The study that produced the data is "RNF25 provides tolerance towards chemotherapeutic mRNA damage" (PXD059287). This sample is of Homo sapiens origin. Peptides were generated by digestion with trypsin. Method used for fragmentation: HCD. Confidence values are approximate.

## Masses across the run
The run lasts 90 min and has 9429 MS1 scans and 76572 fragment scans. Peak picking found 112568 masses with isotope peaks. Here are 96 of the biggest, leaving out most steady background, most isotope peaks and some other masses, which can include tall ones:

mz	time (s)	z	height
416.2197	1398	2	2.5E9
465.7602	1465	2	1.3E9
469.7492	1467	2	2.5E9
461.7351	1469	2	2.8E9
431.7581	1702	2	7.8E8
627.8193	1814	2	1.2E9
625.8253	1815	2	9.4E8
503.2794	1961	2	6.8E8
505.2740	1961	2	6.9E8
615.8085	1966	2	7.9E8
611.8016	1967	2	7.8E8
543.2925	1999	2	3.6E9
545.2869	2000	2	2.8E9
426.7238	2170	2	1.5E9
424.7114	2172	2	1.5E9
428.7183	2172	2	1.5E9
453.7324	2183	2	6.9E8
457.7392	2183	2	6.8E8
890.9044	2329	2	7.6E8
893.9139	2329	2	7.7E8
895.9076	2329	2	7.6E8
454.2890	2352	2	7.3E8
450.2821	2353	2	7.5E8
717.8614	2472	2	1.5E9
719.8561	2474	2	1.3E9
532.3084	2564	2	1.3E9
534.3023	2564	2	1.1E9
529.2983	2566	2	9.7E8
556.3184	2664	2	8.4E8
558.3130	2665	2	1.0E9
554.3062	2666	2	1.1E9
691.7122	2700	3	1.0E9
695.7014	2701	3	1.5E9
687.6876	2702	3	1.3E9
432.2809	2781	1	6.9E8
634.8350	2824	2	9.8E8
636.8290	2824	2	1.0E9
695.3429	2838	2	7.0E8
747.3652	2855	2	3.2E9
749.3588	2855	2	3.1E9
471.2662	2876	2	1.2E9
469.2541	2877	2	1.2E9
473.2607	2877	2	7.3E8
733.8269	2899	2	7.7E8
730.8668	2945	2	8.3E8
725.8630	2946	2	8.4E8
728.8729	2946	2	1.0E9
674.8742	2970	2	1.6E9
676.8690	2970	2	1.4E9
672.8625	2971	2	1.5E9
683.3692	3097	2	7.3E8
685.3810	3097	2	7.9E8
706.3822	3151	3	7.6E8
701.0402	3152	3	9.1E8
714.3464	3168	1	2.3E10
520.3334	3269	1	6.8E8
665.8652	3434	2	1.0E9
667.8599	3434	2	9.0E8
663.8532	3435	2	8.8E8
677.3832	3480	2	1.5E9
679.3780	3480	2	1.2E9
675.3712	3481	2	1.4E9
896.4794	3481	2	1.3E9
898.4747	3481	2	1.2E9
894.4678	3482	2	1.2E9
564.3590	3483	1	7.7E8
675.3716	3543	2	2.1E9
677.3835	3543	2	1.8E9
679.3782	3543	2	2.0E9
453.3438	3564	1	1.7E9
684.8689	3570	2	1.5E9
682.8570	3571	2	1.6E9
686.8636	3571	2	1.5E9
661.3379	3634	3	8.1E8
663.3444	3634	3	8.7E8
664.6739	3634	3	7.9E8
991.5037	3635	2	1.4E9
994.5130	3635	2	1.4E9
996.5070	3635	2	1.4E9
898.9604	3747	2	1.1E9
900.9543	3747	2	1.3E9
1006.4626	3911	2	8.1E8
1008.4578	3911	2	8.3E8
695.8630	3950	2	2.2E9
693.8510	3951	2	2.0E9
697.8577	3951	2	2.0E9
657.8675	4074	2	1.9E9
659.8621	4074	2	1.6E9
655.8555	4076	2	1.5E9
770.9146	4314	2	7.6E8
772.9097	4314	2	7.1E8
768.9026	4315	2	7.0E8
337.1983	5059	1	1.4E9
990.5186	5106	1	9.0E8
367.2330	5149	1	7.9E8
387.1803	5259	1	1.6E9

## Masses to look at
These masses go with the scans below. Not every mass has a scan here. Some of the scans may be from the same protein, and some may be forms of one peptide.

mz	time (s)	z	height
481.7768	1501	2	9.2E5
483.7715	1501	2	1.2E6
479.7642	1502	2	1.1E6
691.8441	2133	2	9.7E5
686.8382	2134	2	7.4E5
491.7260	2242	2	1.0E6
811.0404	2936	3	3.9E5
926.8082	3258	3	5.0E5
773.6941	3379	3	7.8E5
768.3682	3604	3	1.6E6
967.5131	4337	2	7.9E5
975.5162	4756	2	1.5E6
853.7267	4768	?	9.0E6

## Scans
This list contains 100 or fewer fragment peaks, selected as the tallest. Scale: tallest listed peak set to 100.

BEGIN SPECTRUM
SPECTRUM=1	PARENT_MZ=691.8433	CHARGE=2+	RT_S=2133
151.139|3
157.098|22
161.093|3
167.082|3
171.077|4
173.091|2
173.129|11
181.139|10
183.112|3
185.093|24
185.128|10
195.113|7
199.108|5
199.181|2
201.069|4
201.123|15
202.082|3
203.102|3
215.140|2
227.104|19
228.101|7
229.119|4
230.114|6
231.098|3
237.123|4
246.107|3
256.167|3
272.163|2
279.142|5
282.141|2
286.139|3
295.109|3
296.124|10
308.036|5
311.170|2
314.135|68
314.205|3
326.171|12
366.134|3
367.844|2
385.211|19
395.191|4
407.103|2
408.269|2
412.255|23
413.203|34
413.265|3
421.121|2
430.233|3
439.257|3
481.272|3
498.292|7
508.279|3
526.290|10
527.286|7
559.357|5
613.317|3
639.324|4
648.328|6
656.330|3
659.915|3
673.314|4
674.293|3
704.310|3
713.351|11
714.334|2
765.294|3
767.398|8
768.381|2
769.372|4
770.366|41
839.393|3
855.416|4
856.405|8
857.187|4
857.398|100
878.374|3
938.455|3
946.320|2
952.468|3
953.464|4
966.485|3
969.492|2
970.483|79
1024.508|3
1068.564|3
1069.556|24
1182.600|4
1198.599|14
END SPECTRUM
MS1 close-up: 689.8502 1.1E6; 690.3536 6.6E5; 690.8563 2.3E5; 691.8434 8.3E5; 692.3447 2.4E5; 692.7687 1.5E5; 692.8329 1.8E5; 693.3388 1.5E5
Peptide call: SPEVLSGGEDGAVR(+10)
Reliability: very strong
Alternative assignments: none in contention
Source protein: THO complex subunit 6 (THOC6, Q86W42)
Assignments: 857.398 [y9]; 970.483 [y10]; 314.135 [b3]; 770.366 [y8]; 413.203 [b4]; 185.093 [b2]; 1069.556 [y11]; 412.255 [y4]; 157.098 [a2]; 227.104 [internal-PE]; 385.211 [a4]; 201.123 [internal-LS]; 1198.599 [y12]; 326.171 [internal-PEV]; 713.351 [y7]; 173.129 [internal-LS-CO]; 526.290 [b5]; 185.128 [y1]; 296.124 [b3-H2O]; 856.405 [b9]; 498.292 [a5]; 527.286 [y5]; 648.328 [y13++]; 199.108 [internal-PE-CO]; 229.119 [internal-EV]; 953.464 [y10-NH3]; 639.324 [y13-H2O++]; 395.191 [b4-H2O]; 508.279 [b5-H2O]; 439.257 [internal-PEVL]; 183.112 [internal-LS-H2O]; 952.468 [y10-H2O]; 202.082 [internal-SGG]; 167.082 [b2-H2O]; 839.393 [y9-H2O]; 286.139 [a3]; 613.317 [b6]; 656.330 [y6]

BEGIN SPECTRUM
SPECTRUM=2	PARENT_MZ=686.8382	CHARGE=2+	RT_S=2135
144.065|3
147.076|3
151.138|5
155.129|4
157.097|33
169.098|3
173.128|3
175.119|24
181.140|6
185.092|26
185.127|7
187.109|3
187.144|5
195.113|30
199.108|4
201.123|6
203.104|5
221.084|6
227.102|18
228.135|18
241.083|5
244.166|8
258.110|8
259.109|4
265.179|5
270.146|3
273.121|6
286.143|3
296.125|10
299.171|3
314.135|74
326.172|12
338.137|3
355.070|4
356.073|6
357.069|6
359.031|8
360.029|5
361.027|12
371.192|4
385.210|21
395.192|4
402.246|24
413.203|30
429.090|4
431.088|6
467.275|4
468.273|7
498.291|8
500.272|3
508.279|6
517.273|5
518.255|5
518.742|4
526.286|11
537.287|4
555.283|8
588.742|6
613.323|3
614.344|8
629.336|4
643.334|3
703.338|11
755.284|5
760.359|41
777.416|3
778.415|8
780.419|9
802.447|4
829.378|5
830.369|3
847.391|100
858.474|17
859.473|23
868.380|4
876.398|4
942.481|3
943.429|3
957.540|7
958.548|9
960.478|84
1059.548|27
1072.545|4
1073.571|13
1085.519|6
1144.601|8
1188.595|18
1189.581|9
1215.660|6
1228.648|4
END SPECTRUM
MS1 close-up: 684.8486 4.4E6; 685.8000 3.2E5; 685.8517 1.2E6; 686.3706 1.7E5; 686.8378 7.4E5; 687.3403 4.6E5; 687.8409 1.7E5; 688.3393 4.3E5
Relative to scan 1, the neutral mass is about 10.01 Da lighter. The peaks in common include scan 1's b2, b3, b4, b5 and b6. Shifted by that mass: scan 1's y1 to 175.119, y4 to 402.246, y5 to 517.273, y7 to 703.338, y8 to 760.359.
Peptide call: SPEVLSGGEDGAVR
Reliability: very strong
Alternative assignments: none in contention
Source protein: THO complex subunit 6 (THOC6, Q86W42)
Assignments: 847.391 [y9]; 960.478 [y10]; 314.135 [b3]; 760.359 [y8]; 157.097 [a2]; 413.203 [b4]; 1059.548 [y11]; 185.092 [b2]; 175.119 [y1]; 402.246 [y4]; 385.210 [a4]; 228.135 [internal-GAV]; 227.102 [internal-PE]; 1188.595 [y12]; 326.172 [internal-PEV]; 703.338 [y7]; 526.286 [b5]; 296.125 [b3-H2O]; 498.291 [a5]; 201.123 [internal-LS]; 508.279 [b5-H2O]; 517.273 [y5]; 829.378 [y9-H2O]; 199.108 [internal-PE-CO]; 395.192 [b4-H2O]; 173.128 [internal-LS-CO]; 830.369 [y9-NH3]; 613.323 [b6]; 286.143 [a3]

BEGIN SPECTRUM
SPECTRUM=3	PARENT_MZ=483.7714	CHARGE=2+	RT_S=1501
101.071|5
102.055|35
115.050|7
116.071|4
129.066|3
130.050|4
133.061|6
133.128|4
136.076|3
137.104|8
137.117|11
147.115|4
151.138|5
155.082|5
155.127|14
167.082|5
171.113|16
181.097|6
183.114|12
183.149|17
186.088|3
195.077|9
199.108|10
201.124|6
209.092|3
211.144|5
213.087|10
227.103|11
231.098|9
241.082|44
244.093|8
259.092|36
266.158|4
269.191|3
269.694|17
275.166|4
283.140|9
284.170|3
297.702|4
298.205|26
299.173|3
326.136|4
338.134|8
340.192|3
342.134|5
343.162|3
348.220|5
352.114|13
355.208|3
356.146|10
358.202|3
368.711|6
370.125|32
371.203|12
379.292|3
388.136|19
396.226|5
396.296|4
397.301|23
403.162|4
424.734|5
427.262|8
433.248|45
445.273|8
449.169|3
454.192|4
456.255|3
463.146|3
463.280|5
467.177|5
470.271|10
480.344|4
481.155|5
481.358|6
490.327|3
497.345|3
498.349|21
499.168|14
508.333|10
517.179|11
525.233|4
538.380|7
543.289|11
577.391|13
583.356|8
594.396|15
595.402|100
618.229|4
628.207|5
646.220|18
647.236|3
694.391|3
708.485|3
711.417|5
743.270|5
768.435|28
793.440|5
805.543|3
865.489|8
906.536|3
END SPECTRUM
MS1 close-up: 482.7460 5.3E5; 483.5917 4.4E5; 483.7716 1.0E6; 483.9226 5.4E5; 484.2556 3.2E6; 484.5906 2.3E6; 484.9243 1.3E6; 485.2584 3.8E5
Peptide call: TPGQIVSEK(+8)
Reliability: very strong
Alternative assignments: none in contention
Source protein: Glutamyl-tRNA(Gln) amidotransferase subunit B, mitochondrial (GATB, O75879)
Assignments: 433.248 [y8++]; 102.055 [imm(E)]; 768.435 [y7]; 171.113 [a2]; 155.127 [y1]; 371.203 [y3]; 137.117 [y1-H2O]; 470.271 [y4]; 199.108 [b2]; 865.489 [y8]; 583.356 [y5]; 181.097 [b2-H2O]; 711.417 [y6]; 424.734 [y8-NH3++]; 101.071 [imm(Q)]; 266.158 [y2-H2O]; 284.170 [y2]; 694.391 [y6-NH3]

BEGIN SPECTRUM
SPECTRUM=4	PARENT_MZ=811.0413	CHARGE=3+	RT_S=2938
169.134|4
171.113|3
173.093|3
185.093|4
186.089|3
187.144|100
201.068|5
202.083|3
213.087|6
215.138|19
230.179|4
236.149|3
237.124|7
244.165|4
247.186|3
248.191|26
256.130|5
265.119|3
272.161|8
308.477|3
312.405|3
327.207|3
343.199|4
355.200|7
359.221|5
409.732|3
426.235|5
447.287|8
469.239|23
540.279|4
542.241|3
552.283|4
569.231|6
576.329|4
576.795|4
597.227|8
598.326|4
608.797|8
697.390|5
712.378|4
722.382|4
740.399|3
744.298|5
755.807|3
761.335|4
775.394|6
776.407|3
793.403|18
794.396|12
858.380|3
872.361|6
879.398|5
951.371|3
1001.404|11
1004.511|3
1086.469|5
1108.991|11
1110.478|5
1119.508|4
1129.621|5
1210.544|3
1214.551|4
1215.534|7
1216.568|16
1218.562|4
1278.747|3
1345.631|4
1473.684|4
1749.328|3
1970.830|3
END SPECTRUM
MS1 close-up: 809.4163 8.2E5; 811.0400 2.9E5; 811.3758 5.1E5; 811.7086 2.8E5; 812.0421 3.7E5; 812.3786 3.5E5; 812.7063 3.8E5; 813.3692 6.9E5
Peptide call: TLSNEEHFQEPDC[+125.0477]SLEAQPK[+4.0251]
Reliability: strong
Alternative assignments: none in contention
Source protein: Ninein (NIN, Q8N4C6)
Assignments: 187.144 [a2]; 248.191 [y2]; 215.138 [b2]; 1216.568 [y10]; 1108.991 [y18++]; 608.797 [y10++]; 447.287 [y4]; 1215.534 [b10]; 213.087 [internal-PD]; 359.221 [y3-NH3]; 1086.469 [b9]; 879.398 [y14++]; 576.329 [y5]; 1119.508 [y9]; 185.093 [internal-PD-CO]; 1345.631 [y11]; 230.179 [y2-H2O]; 1473.684 [y12]; 1004.511 [y8]; 202.083 [internal-SN]

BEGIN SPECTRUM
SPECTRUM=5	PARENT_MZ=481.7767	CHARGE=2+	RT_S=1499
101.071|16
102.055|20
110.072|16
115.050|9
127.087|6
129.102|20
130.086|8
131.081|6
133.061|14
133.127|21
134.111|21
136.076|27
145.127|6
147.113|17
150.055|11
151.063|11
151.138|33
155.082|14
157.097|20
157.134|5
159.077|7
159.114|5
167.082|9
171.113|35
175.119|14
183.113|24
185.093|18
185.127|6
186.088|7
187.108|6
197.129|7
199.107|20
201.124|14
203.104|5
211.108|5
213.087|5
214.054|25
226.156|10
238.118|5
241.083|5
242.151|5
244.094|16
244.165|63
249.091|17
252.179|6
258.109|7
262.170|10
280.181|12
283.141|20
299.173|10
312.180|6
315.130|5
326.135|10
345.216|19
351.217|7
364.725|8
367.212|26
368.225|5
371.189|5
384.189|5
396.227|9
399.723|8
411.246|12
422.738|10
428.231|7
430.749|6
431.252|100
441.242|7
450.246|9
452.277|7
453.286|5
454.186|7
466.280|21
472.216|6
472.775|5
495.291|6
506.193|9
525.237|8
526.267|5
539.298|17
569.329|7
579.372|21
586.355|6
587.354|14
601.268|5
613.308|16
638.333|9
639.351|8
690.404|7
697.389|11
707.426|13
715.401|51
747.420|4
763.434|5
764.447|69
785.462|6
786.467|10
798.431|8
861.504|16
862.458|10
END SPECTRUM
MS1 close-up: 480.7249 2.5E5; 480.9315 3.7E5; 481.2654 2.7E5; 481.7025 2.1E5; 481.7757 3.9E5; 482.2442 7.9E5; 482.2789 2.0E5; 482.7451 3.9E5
Against scan 3, the neutral mass is about 3.99 Da lighter. Recurring here: scan 3's b2. Moved by the same mass: that scan's y1 to 151.138, y2 to 280.181, y3 to 367.212, y4 to 466.280, y5 to 579.372.
Peptide call: TPGQIVSEK(+4)
Reliability: very strong
Alternative assignments: none in contention
Source protein: Glutamyl-tRNA(Gln) amidotransferase subunit B, mitochondrial (GATB, O75879)
Assignments: 431.252 [y8++]; 764.447 [y7]; 171.113 [a2]; 151.138 [y1]; 367.212 [y3]; 134.111 [y1-NH3]; 579.372 [y5]; 133.127 [y1-H2O]; 466.280 [y4]; 102.055 [imm(E)]; 199.107 [b2]; 283.141 [internal-PGQ]; 345.216 [y6-H2O++]; 861.504 [y8]; 101.071 [imm(Q)]; 707.426 [y6]; 280.181 [y2]; 299.173 [internal-GQI]; 422.738 [y8-NH3++]; 262.170 [y2-H2O]; 396.227 [internal-PGQI]; 690.404 [y6-NH3]; 495.291 [internal-PGQIV]; 238.118 [b3-H2O]; 384.189 [b4]; 472.775 [p-H2O++]; 747.420 [y7-NH3]

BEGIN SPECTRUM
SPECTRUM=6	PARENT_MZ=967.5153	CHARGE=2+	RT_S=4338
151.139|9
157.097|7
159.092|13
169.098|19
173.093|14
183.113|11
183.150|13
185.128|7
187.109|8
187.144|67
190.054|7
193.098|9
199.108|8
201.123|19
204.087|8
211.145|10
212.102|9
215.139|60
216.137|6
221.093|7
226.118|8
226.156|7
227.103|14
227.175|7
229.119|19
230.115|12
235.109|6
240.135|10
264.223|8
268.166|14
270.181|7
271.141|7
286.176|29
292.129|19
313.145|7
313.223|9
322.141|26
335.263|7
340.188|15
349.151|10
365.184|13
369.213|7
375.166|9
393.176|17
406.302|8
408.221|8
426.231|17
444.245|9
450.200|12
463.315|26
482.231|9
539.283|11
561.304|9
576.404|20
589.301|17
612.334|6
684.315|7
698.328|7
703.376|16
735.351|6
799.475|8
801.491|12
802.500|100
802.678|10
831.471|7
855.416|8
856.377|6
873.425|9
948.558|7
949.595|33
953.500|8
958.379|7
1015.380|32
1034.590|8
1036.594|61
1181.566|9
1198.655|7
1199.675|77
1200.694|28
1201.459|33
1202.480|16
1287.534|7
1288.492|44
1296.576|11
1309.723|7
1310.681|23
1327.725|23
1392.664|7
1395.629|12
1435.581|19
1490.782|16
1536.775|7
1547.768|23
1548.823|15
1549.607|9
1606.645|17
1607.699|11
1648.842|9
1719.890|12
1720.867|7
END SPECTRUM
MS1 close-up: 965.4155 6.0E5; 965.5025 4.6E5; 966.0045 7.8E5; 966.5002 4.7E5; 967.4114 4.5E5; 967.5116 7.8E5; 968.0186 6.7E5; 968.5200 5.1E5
Peptide call: TLATGYQYSFPELGAALK(+4)
Reliability: very strong
Alternative assignments: none in contention
Source protein: Epimerase family protein SDR39U1 (SDR39U1, Q9NRG7)
Assignments: 802.500 [y8]; 1199.675 [y11]; 187.144 [a2]; 1036.594 [y10]; 215.139 [b2]; 286.176 [b3]; 322.141 [internal-TGY]; 463.315 [y5]; 1310.681 [y12-NH3]; 1327.725 [y12]; 576.404 [y6]; 292.129 [internal-YQ]; 589.301 [b6-H2O]; 393.176 [internal-ATGY]; 426.231 [b5-H2O]; 1490.782 [y13]; 340.188 [internal-PEL]; 173.093 [internal-AT]; 227.103 [internal-PE]; 268.166 [b3-H2O]; 1719.890 [y16]; 450.200 [internal-TGYQ]; 230.115 [internal-ATG]; 539.283 [internal-PELGAA]; 349.151 [internal-GYQ]; 444.245 [b5]; 193.098 [internal-GY-CO]; 212.102 [internal-ATG-H2O]; 151.139 [y1]; 1648.842 [y15]; 406.302 [y4]; 199.108 [internal-PE-CO]; 264.223 [y2]; 1309.723 [y12-H2O]; 335.263 [y3]; 369.213 [b4-H2O]; 221.093 [internal-GY]; 185.128 [internal-LA]; 235.109 [internal-SF]

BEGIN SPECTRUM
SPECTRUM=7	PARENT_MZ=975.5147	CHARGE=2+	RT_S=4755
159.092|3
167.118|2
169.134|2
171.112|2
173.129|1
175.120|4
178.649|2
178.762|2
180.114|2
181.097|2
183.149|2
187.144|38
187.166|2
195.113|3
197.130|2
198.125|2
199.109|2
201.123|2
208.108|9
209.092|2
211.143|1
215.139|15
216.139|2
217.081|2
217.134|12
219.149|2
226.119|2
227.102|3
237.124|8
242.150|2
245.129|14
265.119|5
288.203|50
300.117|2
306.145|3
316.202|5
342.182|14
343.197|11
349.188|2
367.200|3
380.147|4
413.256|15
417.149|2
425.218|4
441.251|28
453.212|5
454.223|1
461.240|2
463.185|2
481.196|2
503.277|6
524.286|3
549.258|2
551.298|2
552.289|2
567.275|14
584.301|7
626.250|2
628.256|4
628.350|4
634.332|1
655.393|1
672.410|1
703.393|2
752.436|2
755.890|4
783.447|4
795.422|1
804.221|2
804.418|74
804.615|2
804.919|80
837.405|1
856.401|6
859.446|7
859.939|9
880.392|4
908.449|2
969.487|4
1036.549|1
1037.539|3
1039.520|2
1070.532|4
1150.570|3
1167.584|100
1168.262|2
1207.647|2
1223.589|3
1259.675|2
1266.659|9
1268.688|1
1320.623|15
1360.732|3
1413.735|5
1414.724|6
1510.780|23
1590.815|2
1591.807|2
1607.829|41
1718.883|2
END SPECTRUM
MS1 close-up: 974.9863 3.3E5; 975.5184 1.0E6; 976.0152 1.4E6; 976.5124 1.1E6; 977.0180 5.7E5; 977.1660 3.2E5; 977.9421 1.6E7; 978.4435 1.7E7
Peptide call: TIQPPFVPTLC[+125.0477]GPADLR
Reliability: strong
Alternative assignments: none in contention
Source protein: Serine/threonine-protein kinase N3 (PKN3, Q6P5Z2)
Assignments: 1167.584 [y10]; 804.919 [y14++ 13C]; 804.418 [y14++]; 288.203 [y2]; 1607.829 [y14]; 187.144 [a2]; 441.251 [internal-PPFV]; 1510.780 [y13]; 215.139 [b2]; 342.182 [internal-PPF]; 245.129 [internal-PF]; 217.134 [internal-PF-CO]; 343.197 [b3]; 1266.659 [y11]; 859.939 [y15-NH3++]; 859.446 [y15-H2O++]; 584.301 [y10++]; 856.401 [y7]; 1413.735 [y12]; 783.447 [b7]; 175.120 [y1]; 755.890 [y13++]; 1070.532 [y9]; 628.350 [y6]; 969.487 [y8]; 1150.570 [y10-NH3]; 195.113 [internal-PP]; 181.097 [internal-PT-H2O]; 198.125 [internal-QP-CO]; 242.150 [internal-IQ]; 167.118 [internal-PP-CO]; 1591.807 [y14-NH3 13C]; 1718.883 [y15-NH3]; 197.130 [b2-H2O]; 199.109 [internal-PT]; 1590.815 [y14-NH3]; 226.119 [internal-QP]; 171.112 [internal-PT-CO]; 795.422 [y14-H2O++]

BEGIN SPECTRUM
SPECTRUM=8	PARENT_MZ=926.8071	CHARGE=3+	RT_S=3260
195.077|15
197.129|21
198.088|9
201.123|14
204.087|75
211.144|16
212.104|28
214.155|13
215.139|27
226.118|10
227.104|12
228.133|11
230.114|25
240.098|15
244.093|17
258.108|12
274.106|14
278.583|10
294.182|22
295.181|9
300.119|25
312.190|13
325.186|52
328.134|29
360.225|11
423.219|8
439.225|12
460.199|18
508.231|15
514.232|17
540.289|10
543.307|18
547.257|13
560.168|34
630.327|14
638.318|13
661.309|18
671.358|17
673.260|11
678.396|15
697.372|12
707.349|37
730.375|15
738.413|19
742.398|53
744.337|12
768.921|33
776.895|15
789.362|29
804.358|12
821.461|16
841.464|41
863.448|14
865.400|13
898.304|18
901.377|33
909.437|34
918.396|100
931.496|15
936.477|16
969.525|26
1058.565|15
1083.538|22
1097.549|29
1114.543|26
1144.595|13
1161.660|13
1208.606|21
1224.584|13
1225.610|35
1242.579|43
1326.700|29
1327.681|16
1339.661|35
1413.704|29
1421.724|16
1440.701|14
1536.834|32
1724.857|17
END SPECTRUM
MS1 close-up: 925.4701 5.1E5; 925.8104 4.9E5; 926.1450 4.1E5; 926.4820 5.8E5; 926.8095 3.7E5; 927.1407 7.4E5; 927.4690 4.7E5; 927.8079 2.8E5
Peptide call: NPSTNFQEPVQPLTQQQVAQM(ox)QLK(+8)
Reliability: strong
Alternative assignments: none in contention
Source protein: Spermidine synthase (SRM, P19623)
Assignments: 918.396 [b8]; 742.398 [y6]; 325.186 [internal-PVQ]; 1242.579 [b11]; 841.464 [y7]; 768.921 [y13++]; 901.377 [b8-NH3]; 1536.834 [y13]; 789.362 [b7]; 1326.700 [y11]; 212.104 [b2]; 969.525 [y8]; 294.182 [internal-PLT-H2O]; 1208.606 [y10-NH3]; 543.307 [y4]; 671.358 [y5]; 514.232 [b5]; 195.077 [b2-NH3]; 1224.584 [b11-H2O]; 312.190 [internal-PLT]

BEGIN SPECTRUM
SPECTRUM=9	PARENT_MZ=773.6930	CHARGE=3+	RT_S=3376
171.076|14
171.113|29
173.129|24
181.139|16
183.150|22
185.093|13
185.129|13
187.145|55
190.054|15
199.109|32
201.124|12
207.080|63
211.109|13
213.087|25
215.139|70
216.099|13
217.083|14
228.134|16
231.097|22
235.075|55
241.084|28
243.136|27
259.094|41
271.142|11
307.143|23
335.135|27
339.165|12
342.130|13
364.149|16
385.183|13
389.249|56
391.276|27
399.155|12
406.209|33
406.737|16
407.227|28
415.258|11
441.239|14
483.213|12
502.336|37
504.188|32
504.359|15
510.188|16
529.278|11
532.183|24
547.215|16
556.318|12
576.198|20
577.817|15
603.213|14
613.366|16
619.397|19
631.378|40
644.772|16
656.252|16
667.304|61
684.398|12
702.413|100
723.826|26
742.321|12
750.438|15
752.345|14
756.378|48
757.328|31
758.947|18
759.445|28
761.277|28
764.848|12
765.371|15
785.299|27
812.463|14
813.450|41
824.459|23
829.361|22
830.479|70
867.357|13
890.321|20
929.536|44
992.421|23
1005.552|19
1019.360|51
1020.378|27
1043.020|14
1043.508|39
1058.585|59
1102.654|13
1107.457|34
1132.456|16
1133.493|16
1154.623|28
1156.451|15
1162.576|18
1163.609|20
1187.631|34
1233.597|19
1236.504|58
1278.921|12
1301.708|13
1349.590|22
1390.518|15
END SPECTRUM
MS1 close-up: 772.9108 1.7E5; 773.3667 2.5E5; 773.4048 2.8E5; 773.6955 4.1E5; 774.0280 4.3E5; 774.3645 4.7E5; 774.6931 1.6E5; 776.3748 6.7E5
Peptide call: M(ox)SPDEGQEELEEVQAELK(gg)K
Reliability: strong
Alternative assignments: none in contention
Source protein: Putative divalent cation/proton antiporter TMEM165 (TMEM165, Q9HC07)
Assignments: 702.413 [y5]; 830.479 [y6]; 207.080 [a2]; 1058.585 [y8]; 389.249 [y2]; 235.075 [b2]; 1019.360 [b9]; 929.536 [y7]; 813.450 [y6-NH3]; 631.378 [y4]; 502.336 [y3]; 1187.631 [y9]; 407.227 [y6-NH3++]; 761.277 [b7]; 890.321 [b8]; 576.198 [b5]; 613.366 [y4-H2O]; 656.252 [internal-PDEGQE]; 406.737 [y6-H2O++]; 1132.456 [b10]; 1390.518 [b12]; 1043.020 [y17++]; 171.076 [b2-CH4SO]; 812.463 [y6-H2O]; 342.130 [internal-PDE]; 399.155 [internal-PDEG]; 684.398 [y5-H2O]

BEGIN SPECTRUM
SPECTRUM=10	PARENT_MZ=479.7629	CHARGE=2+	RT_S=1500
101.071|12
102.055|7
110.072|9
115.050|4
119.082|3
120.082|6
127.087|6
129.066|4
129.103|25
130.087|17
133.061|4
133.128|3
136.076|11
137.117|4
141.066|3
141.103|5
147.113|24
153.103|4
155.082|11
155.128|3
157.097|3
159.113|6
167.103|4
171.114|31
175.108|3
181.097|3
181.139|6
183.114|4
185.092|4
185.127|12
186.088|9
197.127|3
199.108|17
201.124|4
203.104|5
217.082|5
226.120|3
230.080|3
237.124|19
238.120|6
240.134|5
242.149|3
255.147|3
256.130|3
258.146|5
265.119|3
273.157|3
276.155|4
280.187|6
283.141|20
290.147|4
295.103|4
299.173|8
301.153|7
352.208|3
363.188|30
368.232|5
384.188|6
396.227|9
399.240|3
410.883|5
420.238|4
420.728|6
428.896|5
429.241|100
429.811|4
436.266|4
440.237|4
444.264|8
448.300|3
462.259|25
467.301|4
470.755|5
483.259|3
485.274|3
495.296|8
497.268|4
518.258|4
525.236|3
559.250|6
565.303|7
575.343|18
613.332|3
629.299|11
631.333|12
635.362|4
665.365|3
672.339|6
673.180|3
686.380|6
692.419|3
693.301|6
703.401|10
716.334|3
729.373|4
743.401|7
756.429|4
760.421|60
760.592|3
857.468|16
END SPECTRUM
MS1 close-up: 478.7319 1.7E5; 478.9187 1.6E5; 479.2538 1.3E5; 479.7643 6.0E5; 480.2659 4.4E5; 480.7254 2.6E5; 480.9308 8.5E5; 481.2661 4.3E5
Against scan 5, this peptide measures about 4.03 Da lighter. Recurring here: scan 5's b2 and b4. Shifted by that mass: that scan's y1 to 147.113, y2 to 276.155, y3 to 363.188, y4 to 462.259, y5 to 575.343.
Peptide call: TPGQIVSEK
Reliability: very strong
Alternative assignments: none in contention
Source protein: Glutamyl-tRNA(Gln) amidotransferase subunit B, mitochondrial (GATB, O75879)
Assignments: 429.241 [y8++]; 760.421 [y7]; 171.114 [a2]; 363.188 [y3]; 129.103 [y1-H2O]; 462.259 [y4]; 147.113 [y1]; 283.141 [internal-PGQ]; 575.343 [y5]; 130.087 [y1-NH3]; 199.108 [b2]; 857.468 [y8]; 101.071 [imm(Q)]; 155.082 [internal-PG]; 703.401 [y6]; 186.088 [internal-GQ]; 396.227 [internal-PGQI]; 299.173 [internal-GQI]; 495.296 [internal-PGQIV]; 102.055 [imm(E)]; 743.401 [y7-NH3]; 238.120 [b3-H2O]; 384.188 [b4]; 127.087 [internal-PG-CO]; 686.380 [y6-NH3]; 420.728 [y8-NH3++]; 470.755 [p-H2O++]; 258.146 [y2-H2O]; 217.082 [internal-SE]; 497.268 [b5]; 276.155 [y2]; 420.238 [y8-H2O++]; 242.149 [internal-QI]; 256.130 [b3]; 181.097 [b2-H2O]; 665.365 [b7-H2O]

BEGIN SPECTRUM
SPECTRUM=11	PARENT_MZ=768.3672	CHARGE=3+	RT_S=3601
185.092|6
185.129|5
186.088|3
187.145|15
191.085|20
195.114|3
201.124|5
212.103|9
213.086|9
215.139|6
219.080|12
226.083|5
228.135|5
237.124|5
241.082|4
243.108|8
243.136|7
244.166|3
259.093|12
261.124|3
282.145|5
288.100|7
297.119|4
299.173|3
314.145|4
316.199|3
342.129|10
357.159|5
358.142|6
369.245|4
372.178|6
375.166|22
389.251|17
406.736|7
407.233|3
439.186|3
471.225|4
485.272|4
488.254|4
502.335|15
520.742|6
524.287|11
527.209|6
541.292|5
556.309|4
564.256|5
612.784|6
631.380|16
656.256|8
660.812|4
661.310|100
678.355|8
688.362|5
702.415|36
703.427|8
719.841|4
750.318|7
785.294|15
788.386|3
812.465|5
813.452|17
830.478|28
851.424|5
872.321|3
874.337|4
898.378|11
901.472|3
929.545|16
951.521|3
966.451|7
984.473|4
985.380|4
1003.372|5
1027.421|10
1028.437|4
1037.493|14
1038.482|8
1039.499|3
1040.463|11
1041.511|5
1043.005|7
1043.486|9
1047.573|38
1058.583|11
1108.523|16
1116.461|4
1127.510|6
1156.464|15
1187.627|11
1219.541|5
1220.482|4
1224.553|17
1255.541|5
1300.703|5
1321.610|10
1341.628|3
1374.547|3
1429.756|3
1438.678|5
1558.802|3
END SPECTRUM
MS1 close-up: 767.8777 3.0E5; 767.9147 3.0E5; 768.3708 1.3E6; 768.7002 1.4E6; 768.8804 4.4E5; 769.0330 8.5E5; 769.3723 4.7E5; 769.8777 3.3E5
Compared with scan 9, the neutral mass is about 15.98 Da lighter. Shared peaks include scan 9's y3, y4, y5, y6, y7, y8, y9 and y17++. Shifted by that mass: scan 9's b8 to 874.337, b9 to 1003.372, b10 to 1116.461, b12 to 1374.547.
Peptide call: MSPDEGQEELEEVQAELK(gg)K
Reliability: moderate
Alternative assignments: MSPDEGQEELEEVQAELKK(gg) (very weak)
The doubt is over which residue is modified.
Source protein: Putative divalent cation/proton antiporter TMEM165 (TMEM165, Q9HC07)
Assignments for the first candidate: 702.415 [y5]; 830.478 [y6]; 191.085 [a2]; 389.251 [y2]; 813.452 [y6-NH3]; 929.545 [y7]; 631.380 [y4]; 502.335 [y3]; 219.080 [b2]; 1187.627 [y9]; 1058.583 [y8]; 342.129 [internal-PDE]; 656.256 [internal-PDEGQE]; 1043.005 [y17++]; 406.736 [y6-H2O++]; 527.209 [internal-PDEGQ]; 372.178 [internal-EEL]; 812.465 [y6-H2O]; 1003.372 [b9]; 1300.703 [y10]; 556.309 [internal-AELK(gg)]; 874.337 [b8]; 1116.461 [b10]; 485.272 [internal-ELK(gg)]; 1429.756 [y11]; 299.173 [internal-VQA]; 407.233 [y6-NH3++]; 1374.547 [b12]; 1558.802 [y12]

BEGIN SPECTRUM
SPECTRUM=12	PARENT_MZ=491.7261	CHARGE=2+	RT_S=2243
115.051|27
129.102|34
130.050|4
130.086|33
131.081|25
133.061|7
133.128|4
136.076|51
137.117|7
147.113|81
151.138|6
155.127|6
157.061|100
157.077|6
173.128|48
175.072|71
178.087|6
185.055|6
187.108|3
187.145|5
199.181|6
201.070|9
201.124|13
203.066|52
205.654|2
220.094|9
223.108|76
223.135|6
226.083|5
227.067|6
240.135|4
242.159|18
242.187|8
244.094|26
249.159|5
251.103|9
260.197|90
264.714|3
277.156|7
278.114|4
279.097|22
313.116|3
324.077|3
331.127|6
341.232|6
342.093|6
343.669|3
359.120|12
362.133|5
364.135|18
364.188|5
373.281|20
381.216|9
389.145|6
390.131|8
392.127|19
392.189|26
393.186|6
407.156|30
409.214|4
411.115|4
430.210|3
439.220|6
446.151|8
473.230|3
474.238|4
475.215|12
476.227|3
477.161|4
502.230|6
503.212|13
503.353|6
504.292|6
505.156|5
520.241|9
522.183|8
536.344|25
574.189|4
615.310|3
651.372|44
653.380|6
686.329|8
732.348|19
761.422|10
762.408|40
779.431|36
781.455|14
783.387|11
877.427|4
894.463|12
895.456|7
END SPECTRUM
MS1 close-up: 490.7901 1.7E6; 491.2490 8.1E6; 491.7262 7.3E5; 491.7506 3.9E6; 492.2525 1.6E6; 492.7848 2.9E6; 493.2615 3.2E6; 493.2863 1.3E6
Peptide call: SYC[+125.0477]YVSK[+8.0142]
Reliability: moderate
Alternative assignments: none in contention
Source protein: Isopentenyl-diphosphate Delta-isomerase 1 (IDI1, Q13907), if the peptide is right
Assignments: 223.108 [a2]; 136.076 [imm(Y)]; 732.348 [y5]; 242.159 [y2]; 251.103 [b2]; 137.117 [y1-H2O]; 155.127 [y1]; 504.292 [y4]; 341.232 [y3]

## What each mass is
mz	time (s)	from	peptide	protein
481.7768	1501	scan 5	TPGQIVSEK(+4)	GATB
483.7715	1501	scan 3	TPGQIVSEK(+8)	GATB
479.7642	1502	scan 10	TPGQIVSEK	GATB
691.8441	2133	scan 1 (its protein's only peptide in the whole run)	SPEVLSGGEDGAVR(+10)	THOC6 (rests on one peptide)
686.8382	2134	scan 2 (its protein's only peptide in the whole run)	SPEVLSGGEDGAVR	THOC6 (rests on one peptide)
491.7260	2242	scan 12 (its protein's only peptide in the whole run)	SYC[+125.0477]YVSK[+8.0142] (uncertain)	IDI1, if the peptide is right (rests on one peptide)
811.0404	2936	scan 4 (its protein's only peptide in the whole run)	TLSNEEHFQEPDC[+125.0477]SLEAQPK[+4.0251]	NIN (rests on one peptide)
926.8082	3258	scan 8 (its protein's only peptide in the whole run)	NPSTNFQEPVQPLTQQQVAQM(ox)QLK(+8)	SRM (rests on one peptide)
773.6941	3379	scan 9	M(ox)SPDEGQEELEEVQAELK(gg)K	TMEM165
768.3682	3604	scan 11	MSPDEGQEELEEVQAELK(gg)K (site uncertain)	TMEM165
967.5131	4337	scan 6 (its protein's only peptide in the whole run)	TLATGYQYSFPELGAALK(+4)	SDR39U1 (rests on one peptide)
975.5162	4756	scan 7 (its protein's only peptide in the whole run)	TIQPPFVPTLC[+125.0477]GPADLR	PKN3 (rests on one peptide)
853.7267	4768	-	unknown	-